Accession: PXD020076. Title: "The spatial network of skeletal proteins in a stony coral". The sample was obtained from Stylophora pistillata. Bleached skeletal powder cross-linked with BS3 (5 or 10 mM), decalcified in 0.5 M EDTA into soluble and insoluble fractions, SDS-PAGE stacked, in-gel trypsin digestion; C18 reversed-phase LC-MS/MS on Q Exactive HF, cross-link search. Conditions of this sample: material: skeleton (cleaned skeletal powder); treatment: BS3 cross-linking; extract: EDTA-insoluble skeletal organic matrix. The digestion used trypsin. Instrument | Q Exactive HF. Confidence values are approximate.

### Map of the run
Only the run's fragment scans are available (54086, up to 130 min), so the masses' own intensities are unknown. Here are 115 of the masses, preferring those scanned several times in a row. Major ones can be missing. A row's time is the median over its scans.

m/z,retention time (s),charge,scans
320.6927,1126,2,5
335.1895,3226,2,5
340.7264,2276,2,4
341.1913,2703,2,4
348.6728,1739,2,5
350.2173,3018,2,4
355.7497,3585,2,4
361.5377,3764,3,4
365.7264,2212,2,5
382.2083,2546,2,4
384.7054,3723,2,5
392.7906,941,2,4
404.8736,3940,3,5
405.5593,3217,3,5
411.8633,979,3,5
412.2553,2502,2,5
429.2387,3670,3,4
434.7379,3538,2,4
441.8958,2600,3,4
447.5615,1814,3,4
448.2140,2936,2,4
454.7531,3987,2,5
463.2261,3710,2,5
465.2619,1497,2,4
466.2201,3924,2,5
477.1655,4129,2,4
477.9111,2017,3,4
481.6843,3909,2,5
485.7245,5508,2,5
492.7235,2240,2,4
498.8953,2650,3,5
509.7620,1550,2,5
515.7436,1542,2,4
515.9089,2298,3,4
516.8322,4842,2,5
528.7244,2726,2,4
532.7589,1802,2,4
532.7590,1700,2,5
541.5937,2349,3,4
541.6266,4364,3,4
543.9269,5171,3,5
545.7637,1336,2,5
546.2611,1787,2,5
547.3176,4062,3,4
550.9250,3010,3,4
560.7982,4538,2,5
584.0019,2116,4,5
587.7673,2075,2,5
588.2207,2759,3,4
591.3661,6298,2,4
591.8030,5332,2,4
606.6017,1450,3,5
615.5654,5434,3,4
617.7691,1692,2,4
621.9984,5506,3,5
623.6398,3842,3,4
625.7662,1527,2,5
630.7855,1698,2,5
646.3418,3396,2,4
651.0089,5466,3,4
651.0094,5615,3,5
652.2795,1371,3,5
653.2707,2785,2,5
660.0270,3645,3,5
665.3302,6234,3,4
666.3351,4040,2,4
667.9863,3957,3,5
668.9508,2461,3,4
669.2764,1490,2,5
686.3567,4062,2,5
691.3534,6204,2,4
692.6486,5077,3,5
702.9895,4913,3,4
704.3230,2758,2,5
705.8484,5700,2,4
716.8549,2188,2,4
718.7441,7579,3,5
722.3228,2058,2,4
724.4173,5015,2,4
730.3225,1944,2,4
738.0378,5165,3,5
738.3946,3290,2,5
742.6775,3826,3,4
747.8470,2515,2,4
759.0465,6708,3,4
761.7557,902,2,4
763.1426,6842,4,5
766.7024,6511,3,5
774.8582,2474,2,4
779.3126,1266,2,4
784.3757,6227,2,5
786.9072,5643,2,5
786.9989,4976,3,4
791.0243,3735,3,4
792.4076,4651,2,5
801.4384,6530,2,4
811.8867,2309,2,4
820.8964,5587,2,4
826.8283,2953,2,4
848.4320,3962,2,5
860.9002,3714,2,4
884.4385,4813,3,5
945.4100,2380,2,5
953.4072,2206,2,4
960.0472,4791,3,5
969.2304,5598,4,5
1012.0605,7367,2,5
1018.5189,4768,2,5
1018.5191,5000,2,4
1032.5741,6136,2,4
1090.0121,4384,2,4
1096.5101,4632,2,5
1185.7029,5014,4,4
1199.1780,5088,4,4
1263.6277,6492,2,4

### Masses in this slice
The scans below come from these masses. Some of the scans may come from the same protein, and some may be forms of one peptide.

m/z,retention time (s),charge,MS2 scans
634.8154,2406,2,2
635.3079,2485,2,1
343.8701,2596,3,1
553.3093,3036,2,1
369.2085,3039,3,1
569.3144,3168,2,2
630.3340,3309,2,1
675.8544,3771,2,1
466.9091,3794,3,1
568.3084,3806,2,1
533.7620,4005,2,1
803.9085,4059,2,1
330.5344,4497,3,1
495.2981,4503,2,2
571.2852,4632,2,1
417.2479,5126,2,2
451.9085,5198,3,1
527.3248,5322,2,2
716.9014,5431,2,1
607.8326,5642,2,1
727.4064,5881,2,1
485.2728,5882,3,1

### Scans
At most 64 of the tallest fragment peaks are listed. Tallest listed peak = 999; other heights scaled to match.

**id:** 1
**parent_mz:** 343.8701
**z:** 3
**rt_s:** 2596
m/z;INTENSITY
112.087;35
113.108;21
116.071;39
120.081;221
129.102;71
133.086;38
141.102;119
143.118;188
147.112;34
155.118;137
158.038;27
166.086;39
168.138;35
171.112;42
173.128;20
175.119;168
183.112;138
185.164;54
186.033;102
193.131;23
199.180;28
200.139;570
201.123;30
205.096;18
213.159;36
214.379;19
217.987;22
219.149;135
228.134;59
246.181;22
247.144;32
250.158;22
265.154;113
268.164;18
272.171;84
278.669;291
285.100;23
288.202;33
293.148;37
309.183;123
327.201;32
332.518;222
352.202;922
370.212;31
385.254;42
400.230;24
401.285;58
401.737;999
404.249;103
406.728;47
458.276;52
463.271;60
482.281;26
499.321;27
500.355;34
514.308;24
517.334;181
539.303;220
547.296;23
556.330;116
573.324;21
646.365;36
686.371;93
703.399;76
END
What it could be:
1. NIVFGARPR (confidence 0.98)
From: Collagen alpha-4(VI) chain (Col6a4, A0A2B4RH85)
Fragment ions: 175.119 y1 +R; 272.171 y2 +P; 250.158 y4++ +AR; 556.330 y5 +G; 278.669 y5++; 703.399 y6 +F; 352.202 y6++; 401.737 y7++ +V; 458.276 y8++ +I; 228.134 b2 +NI; 327.201 b3 +V; 482.281 y4-NH3; 539.303 y5-NH3; 686.371 y6-NH3; 200.139 a2; 185.164 int. IV-CO; 205.096 int. FG; 213.159 int. IV; 219.149 int. VF-CO; 247.144 int. VF; 112.087 immonium R-NH3; 120.081 immonium F

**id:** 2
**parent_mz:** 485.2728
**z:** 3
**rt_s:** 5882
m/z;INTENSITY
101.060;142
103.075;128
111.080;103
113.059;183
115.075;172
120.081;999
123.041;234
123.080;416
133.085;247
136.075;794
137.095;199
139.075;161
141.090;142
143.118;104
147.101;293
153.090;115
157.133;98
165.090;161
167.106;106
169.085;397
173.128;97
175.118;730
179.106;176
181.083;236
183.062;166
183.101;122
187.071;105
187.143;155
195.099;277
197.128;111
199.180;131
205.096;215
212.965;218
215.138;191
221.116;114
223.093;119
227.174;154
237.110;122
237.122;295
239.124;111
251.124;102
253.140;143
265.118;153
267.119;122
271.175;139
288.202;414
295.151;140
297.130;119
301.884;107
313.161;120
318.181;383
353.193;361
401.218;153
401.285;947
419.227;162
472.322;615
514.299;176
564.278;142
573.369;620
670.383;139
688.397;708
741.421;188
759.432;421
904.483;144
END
What it could be:
1. FGIITYADTAIIR (confidence 0.98)
From: Collagen alpha-4(VI) chain (Col6a4, A0A2B4RH85)
Fragment ions: 175.118 y1 +R; 288.202 y2 +I; 401.285 y3 +I; 472.322 y4 +A; 573.369 y5 +T; 688.397 y6 +D; 759.432 y7 +A; 205.096 b2 +FG; 318.181 b3 +I; 271.175 y2-NH3; 670.383 y6-H2O; 741.421 y7-H2O; 904.483 y8-H2O; 514.299 b5-H2O; 187.071 int. AD; 187.143 int. IT-CO; 197.128 int. IT-H2O; 199.180 int. II-CO; 215.138 int. IT; 227.174 int. II; 237.122 int. TY-CO; 265.118 int. TY; 120.081 immonium F; 136.075 immonium Y

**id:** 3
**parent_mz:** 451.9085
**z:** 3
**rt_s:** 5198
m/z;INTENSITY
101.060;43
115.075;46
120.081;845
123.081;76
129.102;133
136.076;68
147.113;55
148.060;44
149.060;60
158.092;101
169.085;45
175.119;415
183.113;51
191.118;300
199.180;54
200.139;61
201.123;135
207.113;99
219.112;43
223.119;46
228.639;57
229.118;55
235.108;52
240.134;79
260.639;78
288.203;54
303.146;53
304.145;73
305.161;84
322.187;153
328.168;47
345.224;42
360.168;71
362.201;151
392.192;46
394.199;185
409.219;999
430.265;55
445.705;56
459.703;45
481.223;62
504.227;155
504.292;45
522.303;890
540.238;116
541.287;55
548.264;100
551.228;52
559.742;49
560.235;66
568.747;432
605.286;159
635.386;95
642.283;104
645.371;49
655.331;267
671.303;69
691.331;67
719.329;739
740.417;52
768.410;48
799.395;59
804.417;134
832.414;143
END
What it could be:
1. M[Oxidation]RPFGNILSFR (confidence 0.99)
From: Collagen alpha-4(VI) chain (Col6a4, A0A2B4RH85)
Fragment ions: 175.119 y1 +R; 322.187 y2 +F; 409.219 y3 +S; 522.303 y4 +L; 635.386 y5 +I; 304.145 b2 +M[Oxidation]R; 548.264 b4 +PF; 605.286 b5 +G; 303.146 b5++; 719.329 b6 +N; 360.168 b6++; 832.414 b7 +I; 158.092 y1-NH3; 305.161 y2-NH3; 392.192 y3-NH3; 504.292 y4-H2O; 541.287 b5-CH4SO; 655.331 b6-CH4SO; 768.410 b7-CH4SO; 691.331 a6; 804.417 a7; 183.113 int. LS-H2O; 201.123 int. LS; 207.113 int. SF-CO; 235.108 int. SF; 120.081 immonium F

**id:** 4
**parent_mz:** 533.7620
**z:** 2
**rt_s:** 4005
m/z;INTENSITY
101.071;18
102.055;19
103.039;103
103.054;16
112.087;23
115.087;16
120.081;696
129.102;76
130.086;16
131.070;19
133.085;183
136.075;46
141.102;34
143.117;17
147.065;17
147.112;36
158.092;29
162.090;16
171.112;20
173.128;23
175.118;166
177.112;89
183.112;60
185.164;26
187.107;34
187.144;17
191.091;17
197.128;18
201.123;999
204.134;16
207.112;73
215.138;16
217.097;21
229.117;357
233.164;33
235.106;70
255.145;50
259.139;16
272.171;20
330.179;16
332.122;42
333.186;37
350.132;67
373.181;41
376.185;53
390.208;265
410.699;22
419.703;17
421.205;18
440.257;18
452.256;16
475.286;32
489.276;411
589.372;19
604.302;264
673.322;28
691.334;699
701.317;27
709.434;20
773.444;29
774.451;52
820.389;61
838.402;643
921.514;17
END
What it could be:
1. DLFSDVGGTR (confidence 0.99)
From: Collagen alpha-4(VI) chain (Col6a4, A0A2B4RH85)
Fragment ions: 175.118 y1 +R; 333.186 y3 +GT; 390.208 y4 +G; 489.276 y5 +V; 604.302 y6 +D; 691.334 y7 +S; 838.402 y8 +F; 419.703 y8++; 229.117 b2 +DL; 376.185 b3 +F; 158.092 y1-NH3; 259.139 y2-NH3; 373.181 y4-NH3; 673.322 y7-H2O; 820.389 y8-H2O; 410.699 y8-H2O++; 201.123 a2; 207.112 int. FS-CO; 217.097 int. FS-H2O; 235.106 int. FS; 332.122 int. FSD-H2O; 350.132 int. FSD; 112.087 immonium R-NH3; 120.081 immonium F

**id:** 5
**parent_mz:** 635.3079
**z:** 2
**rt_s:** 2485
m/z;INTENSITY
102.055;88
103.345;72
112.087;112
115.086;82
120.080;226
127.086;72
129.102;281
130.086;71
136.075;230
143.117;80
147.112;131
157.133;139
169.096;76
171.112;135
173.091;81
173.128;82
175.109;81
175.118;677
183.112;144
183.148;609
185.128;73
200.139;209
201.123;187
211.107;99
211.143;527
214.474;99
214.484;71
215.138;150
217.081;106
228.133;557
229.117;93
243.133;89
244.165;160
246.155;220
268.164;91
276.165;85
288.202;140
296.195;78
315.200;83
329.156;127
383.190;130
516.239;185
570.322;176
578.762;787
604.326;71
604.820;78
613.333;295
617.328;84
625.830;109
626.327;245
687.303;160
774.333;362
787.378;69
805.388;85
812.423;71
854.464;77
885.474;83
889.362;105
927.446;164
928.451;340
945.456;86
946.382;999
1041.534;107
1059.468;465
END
What it could be:
1. LPLGDSGNPEN[Deamidated]R (confidence 0.98)
From: Collagen alpha-4(VI) chain (Col6a4, A0A2B4RH85)
Fragment ions: 175.118 y1 +R; 516.239 y4 +PEN[Deamidated]; 687.303 y6 +GN; 774.333 y7 +S; 889.362 y8 +D; 946.382 y9 +G; 1059.468 y10 +L; 578.762 y11++ +P; 211.143 b2 +LP; 183.148 a2; 143.117 int. LG-CO; 171.112 int. LG; 268.164 int. PLG; 383.190 int. PLGD; 102.055 immonium E; 112.087 immonium R-NH3

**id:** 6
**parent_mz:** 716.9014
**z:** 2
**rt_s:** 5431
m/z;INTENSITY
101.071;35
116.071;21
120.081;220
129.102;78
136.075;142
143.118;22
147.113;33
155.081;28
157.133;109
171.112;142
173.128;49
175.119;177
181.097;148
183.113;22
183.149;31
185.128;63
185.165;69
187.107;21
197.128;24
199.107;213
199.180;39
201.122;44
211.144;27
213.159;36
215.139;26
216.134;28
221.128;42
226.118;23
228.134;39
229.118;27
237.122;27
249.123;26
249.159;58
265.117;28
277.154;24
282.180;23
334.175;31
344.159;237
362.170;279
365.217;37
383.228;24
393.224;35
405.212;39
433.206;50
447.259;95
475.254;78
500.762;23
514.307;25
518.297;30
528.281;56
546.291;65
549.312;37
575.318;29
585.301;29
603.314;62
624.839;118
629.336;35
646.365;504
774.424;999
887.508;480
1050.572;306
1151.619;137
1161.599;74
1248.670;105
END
What it could be:
1. ALPTYIGAPGVAFR (confidence 0.99)
From: Collagen alpha-4(VI) chain (Col6a4, A0A2B4RH85)
Fragment ions: 175.119 y1 +R; 393.224 y3 +AF; 549.312 y5 +GV; 646.365 y6 +P; 774.424 y8 +GA; 887.508 y9 +I; 1050.572 y10 +Y; 1151.619 y11 +T; 1248.670 y12 +P; 624.839 y12++; 185.128 b2 +AL; 282.180 b3 +P; 383.228 b4 +T; 546.291 b5 +Y; 629.336 y6-NH3; 365.217 b4-H2O; 528.281 b5-H2O; 157.133 a2; 518.297 a5; 143.118 int. IG-CO; 155.081 int. PG; 171.112 int. IG; 181.097 int. PT-H2O; 183.149 int. LP-CO; 199.107 int. PT; 211.144 int. LP; 226.118 int. GAP; 228.134 int. GVA; 237.122 int. TY-CO; 249.159 int. YI-CO; 265.117 int. TY; 277.154 int. YI; 334.175 int. YIG; 344.159 int. PTY-H2O; 362.170 int. PTY; 405.212 int. YIGA; 475.254 int. LPTY; 603.314 int. PTYIGA; 120.081 immonium F; 136.075 immonium Y

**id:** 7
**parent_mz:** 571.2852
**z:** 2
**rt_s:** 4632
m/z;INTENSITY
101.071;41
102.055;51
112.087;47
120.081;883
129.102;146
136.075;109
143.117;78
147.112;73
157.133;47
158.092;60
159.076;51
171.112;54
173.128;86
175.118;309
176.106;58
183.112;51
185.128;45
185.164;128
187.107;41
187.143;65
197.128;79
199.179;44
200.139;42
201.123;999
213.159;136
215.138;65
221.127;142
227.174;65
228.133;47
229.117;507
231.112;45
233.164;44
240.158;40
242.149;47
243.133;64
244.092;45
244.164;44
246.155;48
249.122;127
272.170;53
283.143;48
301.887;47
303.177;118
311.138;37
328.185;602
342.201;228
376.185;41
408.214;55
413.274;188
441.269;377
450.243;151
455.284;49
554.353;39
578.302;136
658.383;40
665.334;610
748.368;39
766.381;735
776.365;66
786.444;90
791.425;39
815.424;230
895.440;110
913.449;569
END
What it could be:
1. DLFTSQFGAR (confidence 0.99)
From: Collagen alpha-4(VI) chain (Col6a4, A0A2B4RH85)
Fragment ions: 175.118 y1 +R; 246.155 y2 +A; 303.177 y3 +G; 450.243 y4 +F; 578.302 y5 +Q; 665.334 y6 +S; 766.381 y7 +T; 913.449 y8 +F; 229.117 b2 +DL; 376.185 b3 +F; 158.092 y1-NH3; 748.368 y7-H2O; 895.440 y8-H2O; 201.123 a2; 221.127 int. FT-CO; 231.112 int. FT-H2O; 249.122 int. FT; 101.071 immonium Q; 112.087 immonium R-NH3; 120.081 immonium F

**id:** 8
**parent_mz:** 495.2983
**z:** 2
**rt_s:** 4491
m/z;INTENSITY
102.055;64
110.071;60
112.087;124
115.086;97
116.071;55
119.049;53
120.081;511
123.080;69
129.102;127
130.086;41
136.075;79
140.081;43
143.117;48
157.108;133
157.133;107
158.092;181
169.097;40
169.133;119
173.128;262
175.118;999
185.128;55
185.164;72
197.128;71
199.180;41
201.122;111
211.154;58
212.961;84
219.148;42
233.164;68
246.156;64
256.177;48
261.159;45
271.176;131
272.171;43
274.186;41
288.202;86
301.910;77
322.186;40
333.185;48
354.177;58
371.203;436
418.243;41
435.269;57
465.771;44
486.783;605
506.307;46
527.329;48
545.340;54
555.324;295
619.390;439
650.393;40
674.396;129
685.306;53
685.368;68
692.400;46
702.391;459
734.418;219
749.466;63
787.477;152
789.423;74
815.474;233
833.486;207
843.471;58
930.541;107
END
What it could be:
1. RVDLAFLR (confidence 0.99)
From: Collagen alpha-4(VI) chain (Col6a4, A0A2B4RH85)
Fragment ions: 175.118 y1 +R; 288.202 y2 +L; 435.269 y3 +F; 506.307 y4 +A; 619.390 y5 +L; 734.418 y6 +D; 833.486 y7 +V; 256.177 b2 +RV; 371.203 b3 +D; 555.324 b5 +LA; 702.391 b6 +F; 815.474 b7 +L; 157.108 y1-H2O; 158.092 y1-NH3; 271.176 y2-NH3; 418.243 y3-NH3; 354.177 b3-NH3; 685.368 b6-NH3; 527.329 a5; 674.396 a6; 787.477 a7; 486.783 prec-NH3++; 157.133 int. LA-CO; 185.128 int. LA; 233.164 int. FL-CO; 261.159 int. FL; 112.087 immonium R-NH3; 120.081 immonium F

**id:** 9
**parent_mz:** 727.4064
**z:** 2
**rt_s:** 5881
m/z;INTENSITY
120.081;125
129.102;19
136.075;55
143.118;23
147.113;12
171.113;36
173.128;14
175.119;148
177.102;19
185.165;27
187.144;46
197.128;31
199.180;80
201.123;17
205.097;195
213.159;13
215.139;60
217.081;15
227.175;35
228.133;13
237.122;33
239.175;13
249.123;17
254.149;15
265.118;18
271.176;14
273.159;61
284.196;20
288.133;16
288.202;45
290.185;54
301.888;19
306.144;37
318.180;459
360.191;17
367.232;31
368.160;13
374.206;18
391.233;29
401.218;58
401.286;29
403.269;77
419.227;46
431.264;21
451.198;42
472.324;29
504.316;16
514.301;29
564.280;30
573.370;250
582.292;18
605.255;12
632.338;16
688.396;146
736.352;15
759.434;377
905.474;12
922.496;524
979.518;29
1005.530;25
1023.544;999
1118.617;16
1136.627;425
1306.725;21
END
Same neutral mass as scan 2, in a different charge state and at about the same time. Recurring here: scan 2's b3, y1, y2, y3, y4, y5, y6 and y7.
What it could be:
1. FGIITYADTAIIR (confidence 0.99)
From: Collagen alpha-4(VI) chain (Col6a4, A0A2B4RH85)
Fragment ions: 175.119 y1 +R; 288.202 y2 +I; 401.286 y3 +I; 472.324 y4 +A; 573.370 y5 +T; 688.396 y6 +D; 759.434 y7 +A; 922.496 y8 +Y; 1023.544 y9 +T; 1136.627 y10 +I; 1306.725 y12 +GI; 205.097 b2 +FG; 318.180 b3 +I; 431.264 b4 +I; 271.176 y2-NH3; 905.474 y8-NH3; 1005.530 y9-H2O; 1118.617 y10-H2O; 514.301 b5-H2O; 177.102 a2; 290.185 a3; 403.269 a4; 143.118 int. GI-CO; 171.113 int. GI; 187.144 int. IT-CO; 197.128 int. IT-H2O; 199.180 int. II-CO; 215.139 int. IT; 217.081 int. DT; 227.175 int. II; 237.122 int. TY-CO; 265.118 int. TY; 284.196 int. GII; 120.081 immonium F; 136.075 immonium Y

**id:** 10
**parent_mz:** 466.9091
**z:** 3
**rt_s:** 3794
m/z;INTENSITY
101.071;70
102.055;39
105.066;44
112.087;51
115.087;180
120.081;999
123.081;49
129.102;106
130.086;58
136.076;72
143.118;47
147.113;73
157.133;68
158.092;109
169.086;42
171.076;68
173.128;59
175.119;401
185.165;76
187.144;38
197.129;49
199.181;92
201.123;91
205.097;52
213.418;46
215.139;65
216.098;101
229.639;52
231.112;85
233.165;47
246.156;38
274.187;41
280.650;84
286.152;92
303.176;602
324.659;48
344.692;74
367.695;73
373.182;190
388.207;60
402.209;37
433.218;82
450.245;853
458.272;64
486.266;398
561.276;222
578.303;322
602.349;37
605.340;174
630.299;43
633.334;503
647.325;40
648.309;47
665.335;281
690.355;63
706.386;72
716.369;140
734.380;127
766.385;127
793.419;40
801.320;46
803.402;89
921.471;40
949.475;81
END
Against scan 7, this peptide measures about 257.15 Da heavier. The peaks in common include scan 7's y1, y2, y3, y4, y5, y6 and y7. Moved by the same mass: that scan's b2 to 486.266 (b4 here), b3 to 633.334 (b5 here).
What it could be:
1. TRDLFTSQFGAR (confidence 0.99)
From: Collagen alpha-4(VI) chain (Col6a4, A0A2B4RH85)
Fragment ions: 175.119 y1 +R; 246.156 y2 +A; 303.176 y3 +G; 450.245 y4 +F; 578.303 y5 +Q; 665.335 y6 +S; 766.385 y7 +T; 373.182 b3 +TRD; 486.266 b4 +L; 633.334 b5 +F; 734.380 b6 +T; 367.695 b6++; 949.475 b8 +SQ; 158.092 y1-NH3; 286.152 y3-NH3; 433.218 y4-NH3; 561.276 y5-NH3; 647.325 y6-H2O; 648.309 y6-NH3; 324.659 y6-NH3++; 716.369 b6-H2O; 803.402 b7-H2O; 402.209 b7-H2O++; 458.272 a4; 605.340 a5; 706.386 a6; 921.471 a8; 205.097 int. FG; 216.098 int. SQ; 101.071 immonium Q; 112.087 immonium R-NH3; 120.081 immonium F

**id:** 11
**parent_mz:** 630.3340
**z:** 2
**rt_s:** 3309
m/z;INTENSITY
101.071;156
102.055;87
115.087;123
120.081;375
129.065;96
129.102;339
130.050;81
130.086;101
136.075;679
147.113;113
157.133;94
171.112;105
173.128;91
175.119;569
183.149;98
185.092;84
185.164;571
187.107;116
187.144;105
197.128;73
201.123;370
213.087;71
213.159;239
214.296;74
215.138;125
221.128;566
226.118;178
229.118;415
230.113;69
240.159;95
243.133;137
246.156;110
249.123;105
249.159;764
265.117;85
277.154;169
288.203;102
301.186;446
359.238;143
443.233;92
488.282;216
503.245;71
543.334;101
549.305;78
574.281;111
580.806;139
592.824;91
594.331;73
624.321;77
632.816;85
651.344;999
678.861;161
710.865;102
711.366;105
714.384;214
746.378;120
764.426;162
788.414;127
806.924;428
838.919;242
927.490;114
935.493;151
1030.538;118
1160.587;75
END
What it could be:
1. VELETIASDPGK via the M+1 peak (confidence 0.99)
From: Collagen alpha-4(VI) chain (Col6a4, A0A2B4RH85)
Fragment ions: 147.113 y1 +K; 301.186 y3 +PG; 503.245 y5 +SD; 574.281 y6 +A; 788.414 y8 +TI; 1030.538 y10 +LE; 229.118 b2 +VE; 129.102 y1-H2O; 130.086 y1-NH3; 187.107 y2-NH3; 201.123 a2; 102.055 immonium E

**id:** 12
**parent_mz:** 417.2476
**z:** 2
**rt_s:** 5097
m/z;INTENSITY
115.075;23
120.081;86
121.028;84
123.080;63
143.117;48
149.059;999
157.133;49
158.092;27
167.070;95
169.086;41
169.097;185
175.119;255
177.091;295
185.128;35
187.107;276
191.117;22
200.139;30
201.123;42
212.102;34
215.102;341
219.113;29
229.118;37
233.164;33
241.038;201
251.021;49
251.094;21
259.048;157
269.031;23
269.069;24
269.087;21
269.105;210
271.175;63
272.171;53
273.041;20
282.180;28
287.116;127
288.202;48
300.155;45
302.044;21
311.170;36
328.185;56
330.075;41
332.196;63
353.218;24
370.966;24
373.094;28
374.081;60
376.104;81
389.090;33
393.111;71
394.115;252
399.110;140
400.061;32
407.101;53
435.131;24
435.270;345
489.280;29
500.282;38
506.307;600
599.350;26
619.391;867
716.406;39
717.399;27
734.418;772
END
Relative to scan 8, this peptide measures about 156.10 Da lighter. Shared peaks include that scan's y1, y2, y3, y4, y5 and y6. Shifted by that mass: scan 8's b3 to 215.102 (b2 here).
What it could be:
1. VDLAFLR (confidence 0.99)
From: Collagen alpha-4(VI) chain (Col6a4, A0A2B4RH85)
Fragment ions: 175.119 y1 +R; 288.202 y2 +L; 435.270 y3 +F; 506.307 y4 +A; 619.391 y5 +L; 734.418 y6 +D; 215.102 b2 +VD; 328.185 b3 +L; 158.092 y1-NH3; 271.175 y2-NH3; 489.280 y4-NH3; 716.406 y6-H2O; 187.107 a2; 157.133 int. LA-CO; 185.128 int. LA; 191.117 int. AF-CO; 201.123 int. DL-CO; 219.113 int. AF; 229.118 int. DL; 300.155 int. DLA; 332.196 int. LAF; 120.081 immonium F

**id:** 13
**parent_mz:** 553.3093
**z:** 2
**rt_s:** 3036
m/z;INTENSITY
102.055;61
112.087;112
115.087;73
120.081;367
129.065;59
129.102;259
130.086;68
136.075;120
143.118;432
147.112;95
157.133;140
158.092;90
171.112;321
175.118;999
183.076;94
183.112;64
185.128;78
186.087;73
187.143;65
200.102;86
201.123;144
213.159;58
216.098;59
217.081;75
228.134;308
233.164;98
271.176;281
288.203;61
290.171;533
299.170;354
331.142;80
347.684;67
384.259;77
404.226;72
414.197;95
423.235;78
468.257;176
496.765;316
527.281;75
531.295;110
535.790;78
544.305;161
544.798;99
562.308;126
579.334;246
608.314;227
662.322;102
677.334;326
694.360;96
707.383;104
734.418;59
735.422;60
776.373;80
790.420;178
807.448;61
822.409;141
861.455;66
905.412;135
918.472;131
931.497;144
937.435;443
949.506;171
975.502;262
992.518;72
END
What it could be:
1. LGGAIDFTRR (confidence 0.99)
From: Collagen alpha-4(VI) chain (Col6a4, A0A2B4RH85)
Fragment ions: 175.118 y1 +R; 579.334 y4 +FTR; 694.360 y5 +D; 347.684 y5++; 807.448 y6 +I; 404.226 y6++; 468.257 y8++ +GA; 992.518 y9 +G; 496.765 y9++; 171.112 b2 +LG; 228.134 b3 +G; 299.170 b4 +A; 527.281 b6 +ID; 931.497 b9 +FTR; 158.092 y1-NH3; 562.308 y4-NH3; 677.334 y5-NH3; 790.420 y6-NH3; 861.455 y7-NH3; 918.472 y8-NH3; 975.502 y9-NH3; 143.118 a2; 271.176 a4; 544.305 prec-H2O++; 544.798 prec-NH3++; 129.065 int. GA; 157.133 int. AI-CO; 185.128 int. AI; 186.087 int. GGA; 112.087 immonium R-NH3; 120.081 immonium F

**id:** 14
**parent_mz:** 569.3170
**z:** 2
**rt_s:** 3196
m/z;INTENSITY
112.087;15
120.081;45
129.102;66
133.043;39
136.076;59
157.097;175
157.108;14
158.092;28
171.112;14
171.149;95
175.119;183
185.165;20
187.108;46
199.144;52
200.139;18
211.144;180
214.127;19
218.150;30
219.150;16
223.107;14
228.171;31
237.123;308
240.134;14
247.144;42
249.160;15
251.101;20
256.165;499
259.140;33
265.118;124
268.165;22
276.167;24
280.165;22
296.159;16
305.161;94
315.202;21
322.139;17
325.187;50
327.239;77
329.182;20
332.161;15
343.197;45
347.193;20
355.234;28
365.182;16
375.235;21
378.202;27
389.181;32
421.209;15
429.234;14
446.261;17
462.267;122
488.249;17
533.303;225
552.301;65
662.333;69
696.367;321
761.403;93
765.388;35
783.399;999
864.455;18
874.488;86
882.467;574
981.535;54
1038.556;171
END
What it could be:
1. VGVVSYASVTR (confidence 0.99)
From: Collagen alpha-4(VI) chain (Col6a4, A0A2B4RH85)
Fragment ions: 175.119 y1 +R; 276.167 y2 +T; 375.235 y3 +V; 462.267 y4 +S; 533.303 y5 +A; 696.367 y6 +Y; 783.399 y7 +S; 882.467 y8 +V; 981.535 y9 +V; 1038.556 y10 +G; 157.097 b2 +VG; 256.165 b3 +V; 355.234 b4 +V; 157.108 y1-H2O; 158.092 y1-NH3; 259.140 y2-NH3; 765.388 y7-H2O; 864.455 y8-H2O; 129.102 a2; 228.171 a3; 327.239 a4; 171.149 int. VV-CO; 187.108 int. VS; 199.144 int. VV; 223.107 int. SY-CO; 251.101 int. SY; 322.139 int. SYA; 343.197 int. GVVS; 421.209 int. VSYA; 112.087 immonium R-NH3; 136.076 immonium Y

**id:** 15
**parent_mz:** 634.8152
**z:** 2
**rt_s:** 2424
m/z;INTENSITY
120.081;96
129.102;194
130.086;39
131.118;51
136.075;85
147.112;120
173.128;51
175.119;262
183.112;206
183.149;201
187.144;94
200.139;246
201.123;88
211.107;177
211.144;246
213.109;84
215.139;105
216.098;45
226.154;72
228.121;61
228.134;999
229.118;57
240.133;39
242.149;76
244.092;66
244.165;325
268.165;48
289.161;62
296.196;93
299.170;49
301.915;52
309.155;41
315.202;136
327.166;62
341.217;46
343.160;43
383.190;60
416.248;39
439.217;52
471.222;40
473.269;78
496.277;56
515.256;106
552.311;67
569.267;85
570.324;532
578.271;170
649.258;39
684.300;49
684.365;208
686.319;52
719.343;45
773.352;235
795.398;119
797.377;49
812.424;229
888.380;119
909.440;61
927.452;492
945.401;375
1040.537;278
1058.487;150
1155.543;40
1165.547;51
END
Against scan 5, the neutral mass is about 0.99 Da lighter. The peaks in common include that scan's b2 and y1. Moved by the same mass: that scan's y4 to 515.256, y6 to 686.319, y7 to 773.352, y8 to 888.380, y9 to 945.401.
What it could be:
1. LPLGDSGNPENR (confidence 0.99)
From: Collagen alpha-4(VI) chain (Col6a4, A0A2B4RH85)
Fragment ions: 175.119 y1 +R; 289.161 y2 +N; 515.256 y4 +PE; 686.319 y6 +GN; 773.352 y7 +S; 888.380 y8 +D; 945.401 y9 +G; 1058.487 y10 +L; 1155.543 y11 +P; 578.271 y11++; 211.144 b2 +LP; 496.277 b5 +LGD; 569.267 y11-H2O++; 183.149 a2; 268.165 int. PLG; 383.190 int. PLGD
Probably mixed in: LNIDQNPGTAPK (2+, m/z 634.34): 147.112 y1; 228.134 b2; 244.165 y2; 315.202 y3; 341.217 b3; 416.248 y4; 473.269 y5; 570.324 y6; 684.365 y7; 795.398 b7; 812.424 y8; 927.452 y9; 1040.537 y10

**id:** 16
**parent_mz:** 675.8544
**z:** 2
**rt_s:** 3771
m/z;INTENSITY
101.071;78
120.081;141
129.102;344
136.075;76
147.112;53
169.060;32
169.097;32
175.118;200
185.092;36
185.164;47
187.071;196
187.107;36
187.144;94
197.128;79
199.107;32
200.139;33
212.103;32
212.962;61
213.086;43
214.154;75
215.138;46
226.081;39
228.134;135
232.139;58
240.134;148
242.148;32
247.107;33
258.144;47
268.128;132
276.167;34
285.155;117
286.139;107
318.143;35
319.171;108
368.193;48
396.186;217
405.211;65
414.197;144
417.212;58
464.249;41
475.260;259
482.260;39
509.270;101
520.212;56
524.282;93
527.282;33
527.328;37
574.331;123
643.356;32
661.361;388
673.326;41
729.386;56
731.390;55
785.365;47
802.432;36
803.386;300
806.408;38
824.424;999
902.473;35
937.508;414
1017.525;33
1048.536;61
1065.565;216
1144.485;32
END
What it could be:
1. EGVQIYSVGVGSR (confidence 0.99)
From: Collagen alpha-4(VI) chain (Col6a4, A0A2B4RH85)
Fragment ions: 175.118 y1 +R; 319.171 y3 +GS; 475.260 y5 +GV; 574.331 y6 +V; 661.361 y7 +S; 824.424 y8 +Y; 937.508 y9 +I; 1065.565 y10 +Q; 187.071 b2 +EG; 286.139 b3 +V; 414.197 b4 +Q; 527.282 b5 +I; 643.356 y7-H2O; 806.408 y8-H2O; 1048.536 y10-NH3; 524.282 y10-H2O++; 169.060 b2-H2O; 268.128 b3-H2O; 396.186 b4-H2O; 509.270 b5-H2O; 258.144 a3; 169.097 int. SV-H2O; 187.107 int. SV; 200.139 int. VQ-CO; 214.154 int. QI-CO; 228.134 int. VQ; 242.148 int. QI; 285.155 int. GVQ; 405.211 int. QIY; 101.071 immonium Q; 136.075 immonium Y

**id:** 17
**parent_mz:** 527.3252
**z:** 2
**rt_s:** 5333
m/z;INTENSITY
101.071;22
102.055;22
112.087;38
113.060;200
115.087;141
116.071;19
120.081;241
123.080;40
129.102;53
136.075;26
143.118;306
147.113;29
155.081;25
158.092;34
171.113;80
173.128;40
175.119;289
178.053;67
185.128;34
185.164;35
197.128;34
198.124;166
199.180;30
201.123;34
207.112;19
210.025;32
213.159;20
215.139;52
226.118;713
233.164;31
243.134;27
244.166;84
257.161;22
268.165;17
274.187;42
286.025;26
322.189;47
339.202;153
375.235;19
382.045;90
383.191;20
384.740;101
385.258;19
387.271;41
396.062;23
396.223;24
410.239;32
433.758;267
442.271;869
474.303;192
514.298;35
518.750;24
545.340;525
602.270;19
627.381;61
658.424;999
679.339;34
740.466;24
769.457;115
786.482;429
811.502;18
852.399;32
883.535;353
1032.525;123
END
What it could be:
1. GLPQLASIVR (confidence 0.99)
From: Collagen alpha-4(VI) chain (Col6a4, A0A2B4RH85)
Fragment ions: 175.119 y1 +R; 274.187 y2 +V; 387.271 y3 +I; 474.303 y4 +S; 545.340 y5 +A; 658.424 y6 +L; 786.482 y7 +Q; 883.535 y8 +P; 442.271 y8++; 171.113 b2 +GL; 268.165 b3 +P; 396.223 b4 +Q; 158.092 y1-NH3; 257.161 y2-NH3; 769.457 y7-NH3; 384.740 y7-H2O++; 433.758 y8-NH3++; 143.118 a2; 173.128 int. SI-CO; 185.128 int. LA; 185.164 int. IV-CO; 198.124 int. PQ-CO; 201.123 int. SI; 213.159 int. IV; 226.118 int. PQ; 339.202 int. LPQ; 410.239 int. PQLA; 101.071 immonium Q; 112.087 immonium R-NH3

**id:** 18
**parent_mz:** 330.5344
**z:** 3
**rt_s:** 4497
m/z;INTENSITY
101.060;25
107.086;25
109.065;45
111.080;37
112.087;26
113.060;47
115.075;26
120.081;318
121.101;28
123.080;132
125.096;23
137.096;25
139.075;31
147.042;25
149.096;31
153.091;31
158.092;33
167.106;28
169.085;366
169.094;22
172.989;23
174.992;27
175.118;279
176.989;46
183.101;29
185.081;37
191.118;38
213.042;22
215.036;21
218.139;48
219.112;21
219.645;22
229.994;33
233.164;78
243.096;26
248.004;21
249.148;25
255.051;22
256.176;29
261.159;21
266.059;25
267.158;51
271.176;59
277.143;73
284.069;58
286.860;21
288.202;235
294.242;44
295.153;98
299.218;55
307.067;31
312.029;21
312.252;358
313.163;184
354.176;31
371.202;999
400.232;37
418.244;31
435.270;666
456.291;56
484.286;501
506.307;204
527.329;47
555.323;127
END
The same neutral mass as scan 8, at another charge and at about the same time. Shared peaks include that scan's b2, b3, b5, y1, y2, y3 and y4.
What it could be:
1. RVDLAFLR (confidence 0.99)
From: Collagen alpha-4(VI) chain (Col6a4, A0A2B4RH85)
Fragment ions: 175.118 y1 +R; 288.202 y2 +L; 435.270 y3 +F; 218.139 y3++; 506.307 y4 +A; 256.176 b2 +RV; 371.202 b3 +D; 484.286 b4 +L; 555.323 b5 +A; 158.092 y1-NH3; 271.176 y2-NH3; 418.244 y3-NH3; 120.081 b2-NH3++; 354.176 b3-NH3; 456.291 a4; 527.329 a5; 191.118 int. AF-CO; 219.112 int. AF; 233.164 int. FL-CO; 261.159 int. FL; 112.087 immonium R-NH3

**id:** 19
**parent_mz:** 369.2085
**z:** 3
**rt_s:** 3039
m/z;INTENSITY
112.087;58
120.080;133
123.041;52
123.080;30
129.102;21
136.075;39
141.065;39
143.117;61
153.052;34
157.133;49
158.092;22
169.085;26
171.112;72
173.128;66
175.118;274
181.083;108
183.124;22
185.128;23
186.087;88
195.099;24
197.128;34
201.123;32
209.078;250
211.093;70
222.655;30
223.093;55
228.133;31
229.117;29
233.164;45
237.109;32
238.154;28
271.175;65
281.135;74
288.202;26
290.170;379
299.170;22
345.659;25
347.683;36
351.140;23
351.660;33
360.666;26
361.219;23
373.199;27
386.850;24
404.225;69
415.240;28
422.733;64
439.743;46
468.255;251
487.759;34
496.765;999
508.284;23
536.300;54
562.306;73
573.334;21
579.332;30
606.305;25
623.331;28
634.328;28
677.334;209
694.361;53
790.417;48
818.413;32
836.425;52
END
Same neutral mass as scan 13, at another charge and at about the same time. Shared peaks include scan 13's b4, y1, y4, y5, y5++, y6++, y8++ and y9++.
What it could be:
1. LGGAIDFTRR (confidence 0.99)
From: Collagen alpha-4(VI) chain (Col6a4, A0A2B4RH85)
Fragment ions: 175.118 y1 +R; 579.332 y4 +FTR; 290.170 y4++; 694.361 y5 +D; 347.683 y5++; 404.225 y6++ +I; 439.743 y7++ +A; 468.255 y8++ +G; 496.765 y9++ +G; 171.112 b2 +LG; 228.133 b3 +G; 299.170 b4 +A; 158.092 y1-NH3; 415.240 y3-NH3; 562.306 y4-NH3; 677.334 y5-NH3; 790.417 y6-NH3; 487.759 y9-H2O++; 143.117 a2; 271.175 a4; 157.133 int. AI-CO; 185.128 int. AI; 186.087 int. GGA; 201.123 int. ID-CO; 229.117 int. ID; 112.087 immonium R-NH3; 120.080 immonium F

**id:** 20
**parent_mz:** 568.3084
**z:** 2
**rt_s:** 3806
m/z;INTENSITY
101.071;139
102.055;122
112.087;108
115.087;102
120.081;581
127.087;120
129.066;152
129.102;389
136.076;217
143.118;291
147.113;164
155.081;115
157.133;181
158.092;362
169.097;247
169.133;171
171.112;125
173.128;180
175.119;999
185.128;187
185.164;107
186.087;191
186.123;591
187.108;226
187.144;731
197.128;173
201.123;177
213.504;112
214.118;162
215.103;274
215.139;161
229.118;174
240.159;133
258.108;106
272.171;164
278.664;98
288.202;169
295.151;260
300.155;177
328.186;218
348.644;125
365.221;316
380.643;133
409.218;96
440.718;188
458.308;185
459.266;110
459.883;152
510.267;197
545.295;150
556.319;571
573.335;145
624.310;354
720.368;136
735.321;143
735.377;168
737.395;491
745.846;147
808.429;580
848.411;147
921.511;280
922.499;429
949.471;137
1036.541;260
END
What it could be:
1. VDLALNTAYR (confidence 0.99)
From: Collagen alpha-4(VI) chain (Col6a4, A0A2B4RH85)
Fragment ions: 175.119 y1 +R; 409.218 y3 +AY; 510.267 y4 +T; 624.310 y5 +N; 737.395 y6 +L; 808.429 y7 +A; 921.511 y8 +L; 1036.541 y9 +D; 215.103 b2 +VD; 328.186 b3 +L; 158.092 y1-NH3; 720.368 y6-NH3; 187.108 a2; 300.155 int. DLA; 112.087 immonium R-NH3; 136.076 immonium Y

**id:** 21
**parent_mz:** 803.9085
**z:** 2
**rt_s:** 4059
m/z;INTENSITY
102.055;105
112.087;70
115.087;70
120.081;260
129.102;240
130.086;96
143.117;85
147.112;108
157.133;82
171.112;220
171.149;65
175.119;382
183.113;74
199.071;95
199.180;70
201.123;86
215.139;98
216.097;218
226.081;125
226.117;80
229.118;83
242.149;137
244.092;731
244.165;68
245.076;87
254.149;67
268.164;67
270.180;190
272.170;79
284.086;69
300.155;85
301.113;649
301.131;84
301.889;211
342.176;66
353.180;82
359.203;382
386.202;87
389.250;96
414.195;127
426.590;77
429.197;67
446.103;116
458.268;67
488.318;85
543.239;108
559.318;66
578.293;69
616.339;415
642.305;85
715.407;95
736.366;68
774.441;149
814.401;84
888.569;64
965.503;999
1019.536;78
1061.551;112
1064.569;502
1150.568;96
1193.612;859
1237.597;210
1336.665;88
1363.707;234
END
What it could be:
1. NEGIEVYSVGTVPSR (confidence 0.99)
From: Collagen alpha-4(VI) chain (Col6a4, A0A2B4RH85)
Fragment ions: 175.119 y1 +R; 359.203 y3 +PS; 458.268 y4 +V; 559.318 y5 +T; 616.339 y6 +G; 715.407 y7 +V; 965.503 y9 +YS; 1064.569 y10 +V; 1193.612 y11 +E; 1363.707 y13 +GI; 244.092 b2 +NE; 301.113 b3 +G; 414.195 b4 +I; 543.239 b5 +E; 642.305 b6 +V; 342.176 y3-NH3; 226.081 b2-H2O; 284.086 b3-NH3; 216.097 a2; 386.202 a4; 143.117 int. GI-CO; 171.112 int. GI; 183.113 int. TV-H2O; 201.123 int. TV; 229.118 int. EV; 300.155 int. EGI; 429.197 int. EGIE; 102.055 immonium E; 112.087 immonium R-NH3

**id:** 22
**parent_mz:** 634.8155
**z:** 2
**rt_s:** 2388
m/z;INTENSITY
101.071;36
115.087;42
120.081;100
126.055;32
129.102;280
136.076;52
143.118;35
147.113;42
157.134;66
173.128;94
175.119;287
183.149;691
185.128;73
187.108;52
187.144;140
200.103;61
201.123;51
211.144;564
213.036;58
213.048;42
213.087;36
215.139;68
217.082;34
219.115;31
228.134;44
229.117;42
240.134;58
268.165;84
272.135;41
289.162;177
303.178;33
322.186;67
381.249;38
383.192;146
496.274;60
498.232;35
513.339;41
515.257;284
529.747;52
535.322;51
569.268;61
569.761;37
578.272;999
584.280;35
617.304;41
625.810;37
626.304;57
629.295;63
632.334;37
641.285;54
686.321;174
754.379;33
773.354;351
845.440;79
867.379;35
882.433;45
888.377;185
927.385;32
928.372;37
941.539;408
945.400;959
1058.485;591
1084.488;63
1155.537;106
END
Same precursor as scan 15. Recurring here: that scan's y4, y6, y7, y8, y9, y10, y11 and y11++.
What it could be:
1. LPLGDSGNPENR (confidence 0.99)
From: Collagen alpha-4(VI) chain (Col6a4, A0A2B4RH85)
Fragment ions: 175.119 y1 +R; 289.162 y2 +N; 515.257 y4 +PE; 629.295 y5 +N; 686.321 y6 +G; 773.354 y7 +S; 888.377 y8 +D; 945.400 y9 +G; 1058.485 y10 +L; 529.747 y10++; 1155.537 y11 +P; 578.272 y11++; 211.144 b2 +LP; 381.249 b4 +LG; 496.274 b5 +D; 754.379 b8 +SGN; 272.135 y2-NH3; 498.232 y4-NH3; 927.385 y9-H2O; 928.372 y9-NH3; 569.268 y11-H2O++; 569.761 y11-NH3++; 183.149 a2; 625.810 prec-H2O++; 626.304 prec-NH3++; 268.165 int. PLG; 383.192 int. PLGD

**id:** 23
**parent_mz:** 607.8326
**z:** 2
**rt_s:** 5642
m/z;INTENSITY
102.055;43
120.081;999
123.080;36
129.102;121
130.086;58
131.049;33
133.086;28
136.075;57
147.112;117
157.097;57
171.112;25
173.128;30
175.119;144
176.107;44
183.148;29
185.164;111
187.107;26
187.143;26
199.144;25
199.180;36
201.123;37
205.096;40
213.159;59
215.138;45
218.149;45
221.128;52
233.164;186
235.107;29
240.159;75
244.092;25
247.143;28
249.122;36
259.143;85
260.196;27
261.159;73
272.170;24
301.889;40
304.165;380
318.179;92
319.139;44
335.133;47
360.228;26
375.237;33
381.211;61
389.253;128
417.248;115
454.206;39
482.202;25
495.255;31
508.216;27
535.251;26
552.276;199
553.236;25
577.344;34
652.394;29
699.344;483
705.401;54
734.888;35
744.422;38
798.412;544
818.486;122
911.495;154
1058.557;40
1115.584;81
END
What it could be:
1. VGFIVFGNYAK (confidence 0.99)
From: Collagen alpha-4(VI) chain (Col6a4, A0A2B4RH85)
Fragment ions: 147.112 y1 +K; 218.149 y2 +A; 381.211 y3 +Y; 495.255 y4 +N; 552.276 y5 +G; 699.344 y6 +F; 798.412 y7 +V; 911.495 y8 +I; 1058.557 y9 +F; 1115.584 y10 +G; 157.097 b2 +VG; 304.165 b3 +F; 417.248 b4 +I; 130.086 y1-NH3; 201.123 y2-NH3; 535.251 y5-NH3; 129.102 a2; 389.253 a4; 185.164 int. IV-CO; 205.096 int. GF; 213.159 int. IV; 233.164 int. FI-CO; 235.107 int. YA; 247.143 int. VF; 261.159 int. FI; 318.179 int. GFI; 319.139 int. FGN; 335.133 int. GNY; 360.228 int. FIV; 482.202 int. FGNY; 120.081 immonium F; 136.075 immonium Y

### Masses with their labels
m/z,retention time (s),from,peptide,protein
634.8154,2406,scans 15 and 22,LPLGDSGNPENR,Col6a4
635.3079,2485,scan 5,LPLGDSGNPEN[Deamidated]R,Col6a4
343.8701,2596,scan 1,NIVFGARPR,Col6a4
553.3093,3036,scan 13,LGGAIDFTRR,Col6a4
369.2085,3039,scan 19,LGGAIDFTRR,Col6a4
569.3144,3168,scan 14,VGVVSYASVTR,Col6a4
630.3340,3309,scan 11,VELETIASDPGK via the M+1 peak,Col6a4
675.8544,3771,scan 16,EGVQIYSVGVGSR,Col6a4
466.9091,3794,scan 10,TRDLFTSQFGAR,Col6a4
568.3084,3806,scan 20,VDLALNTAYR,Col6a4
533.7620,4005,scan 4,DLFSDVGGTR,Col6a4
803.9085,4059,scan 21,NEGIEVYSVGTVPSR,Col6a4
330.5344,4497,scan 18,RVDLAFLR,Col6a4
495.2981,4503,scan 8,RVDLAFLR,Col6a4
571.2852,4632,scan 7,DLFTSQFGAR,Col6a4
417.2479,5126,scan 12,VDLAFLR,Col6a4
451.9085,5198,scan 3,M[Oxidation]RPFGNILSFR,Col6a4
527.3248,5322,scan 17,GLPQLASIVR,Col6a4
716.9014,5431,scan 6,ALPTYIGAPGVAFR,Col6a4
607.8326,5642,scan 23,VGFIVFGNYAK,Col6a4
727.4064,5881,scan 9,FGIITYADTAIIR,Col6a4
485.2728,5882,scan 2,FGIITYADTAIIR,Col6a4

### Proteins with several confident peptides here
- Scans 1, 2, 3, 4, 5, 6, 7, 8, 9, 10, 11, 12, 13, 14, 15, 16, 17, 18, 19, 20, 21, 22 and 23: 18 peptides of Collagen alpha-4(VI) chain (Col6a4, A0A2B4RH85). These scans cover residues 1-11, 266-277, 521-534, 800-810, 845-854, 895-907, 974-984, 1116-1124, 1208-1227, 1726-1750, 1821-1845 and 1959-1978 of its 7642 residues.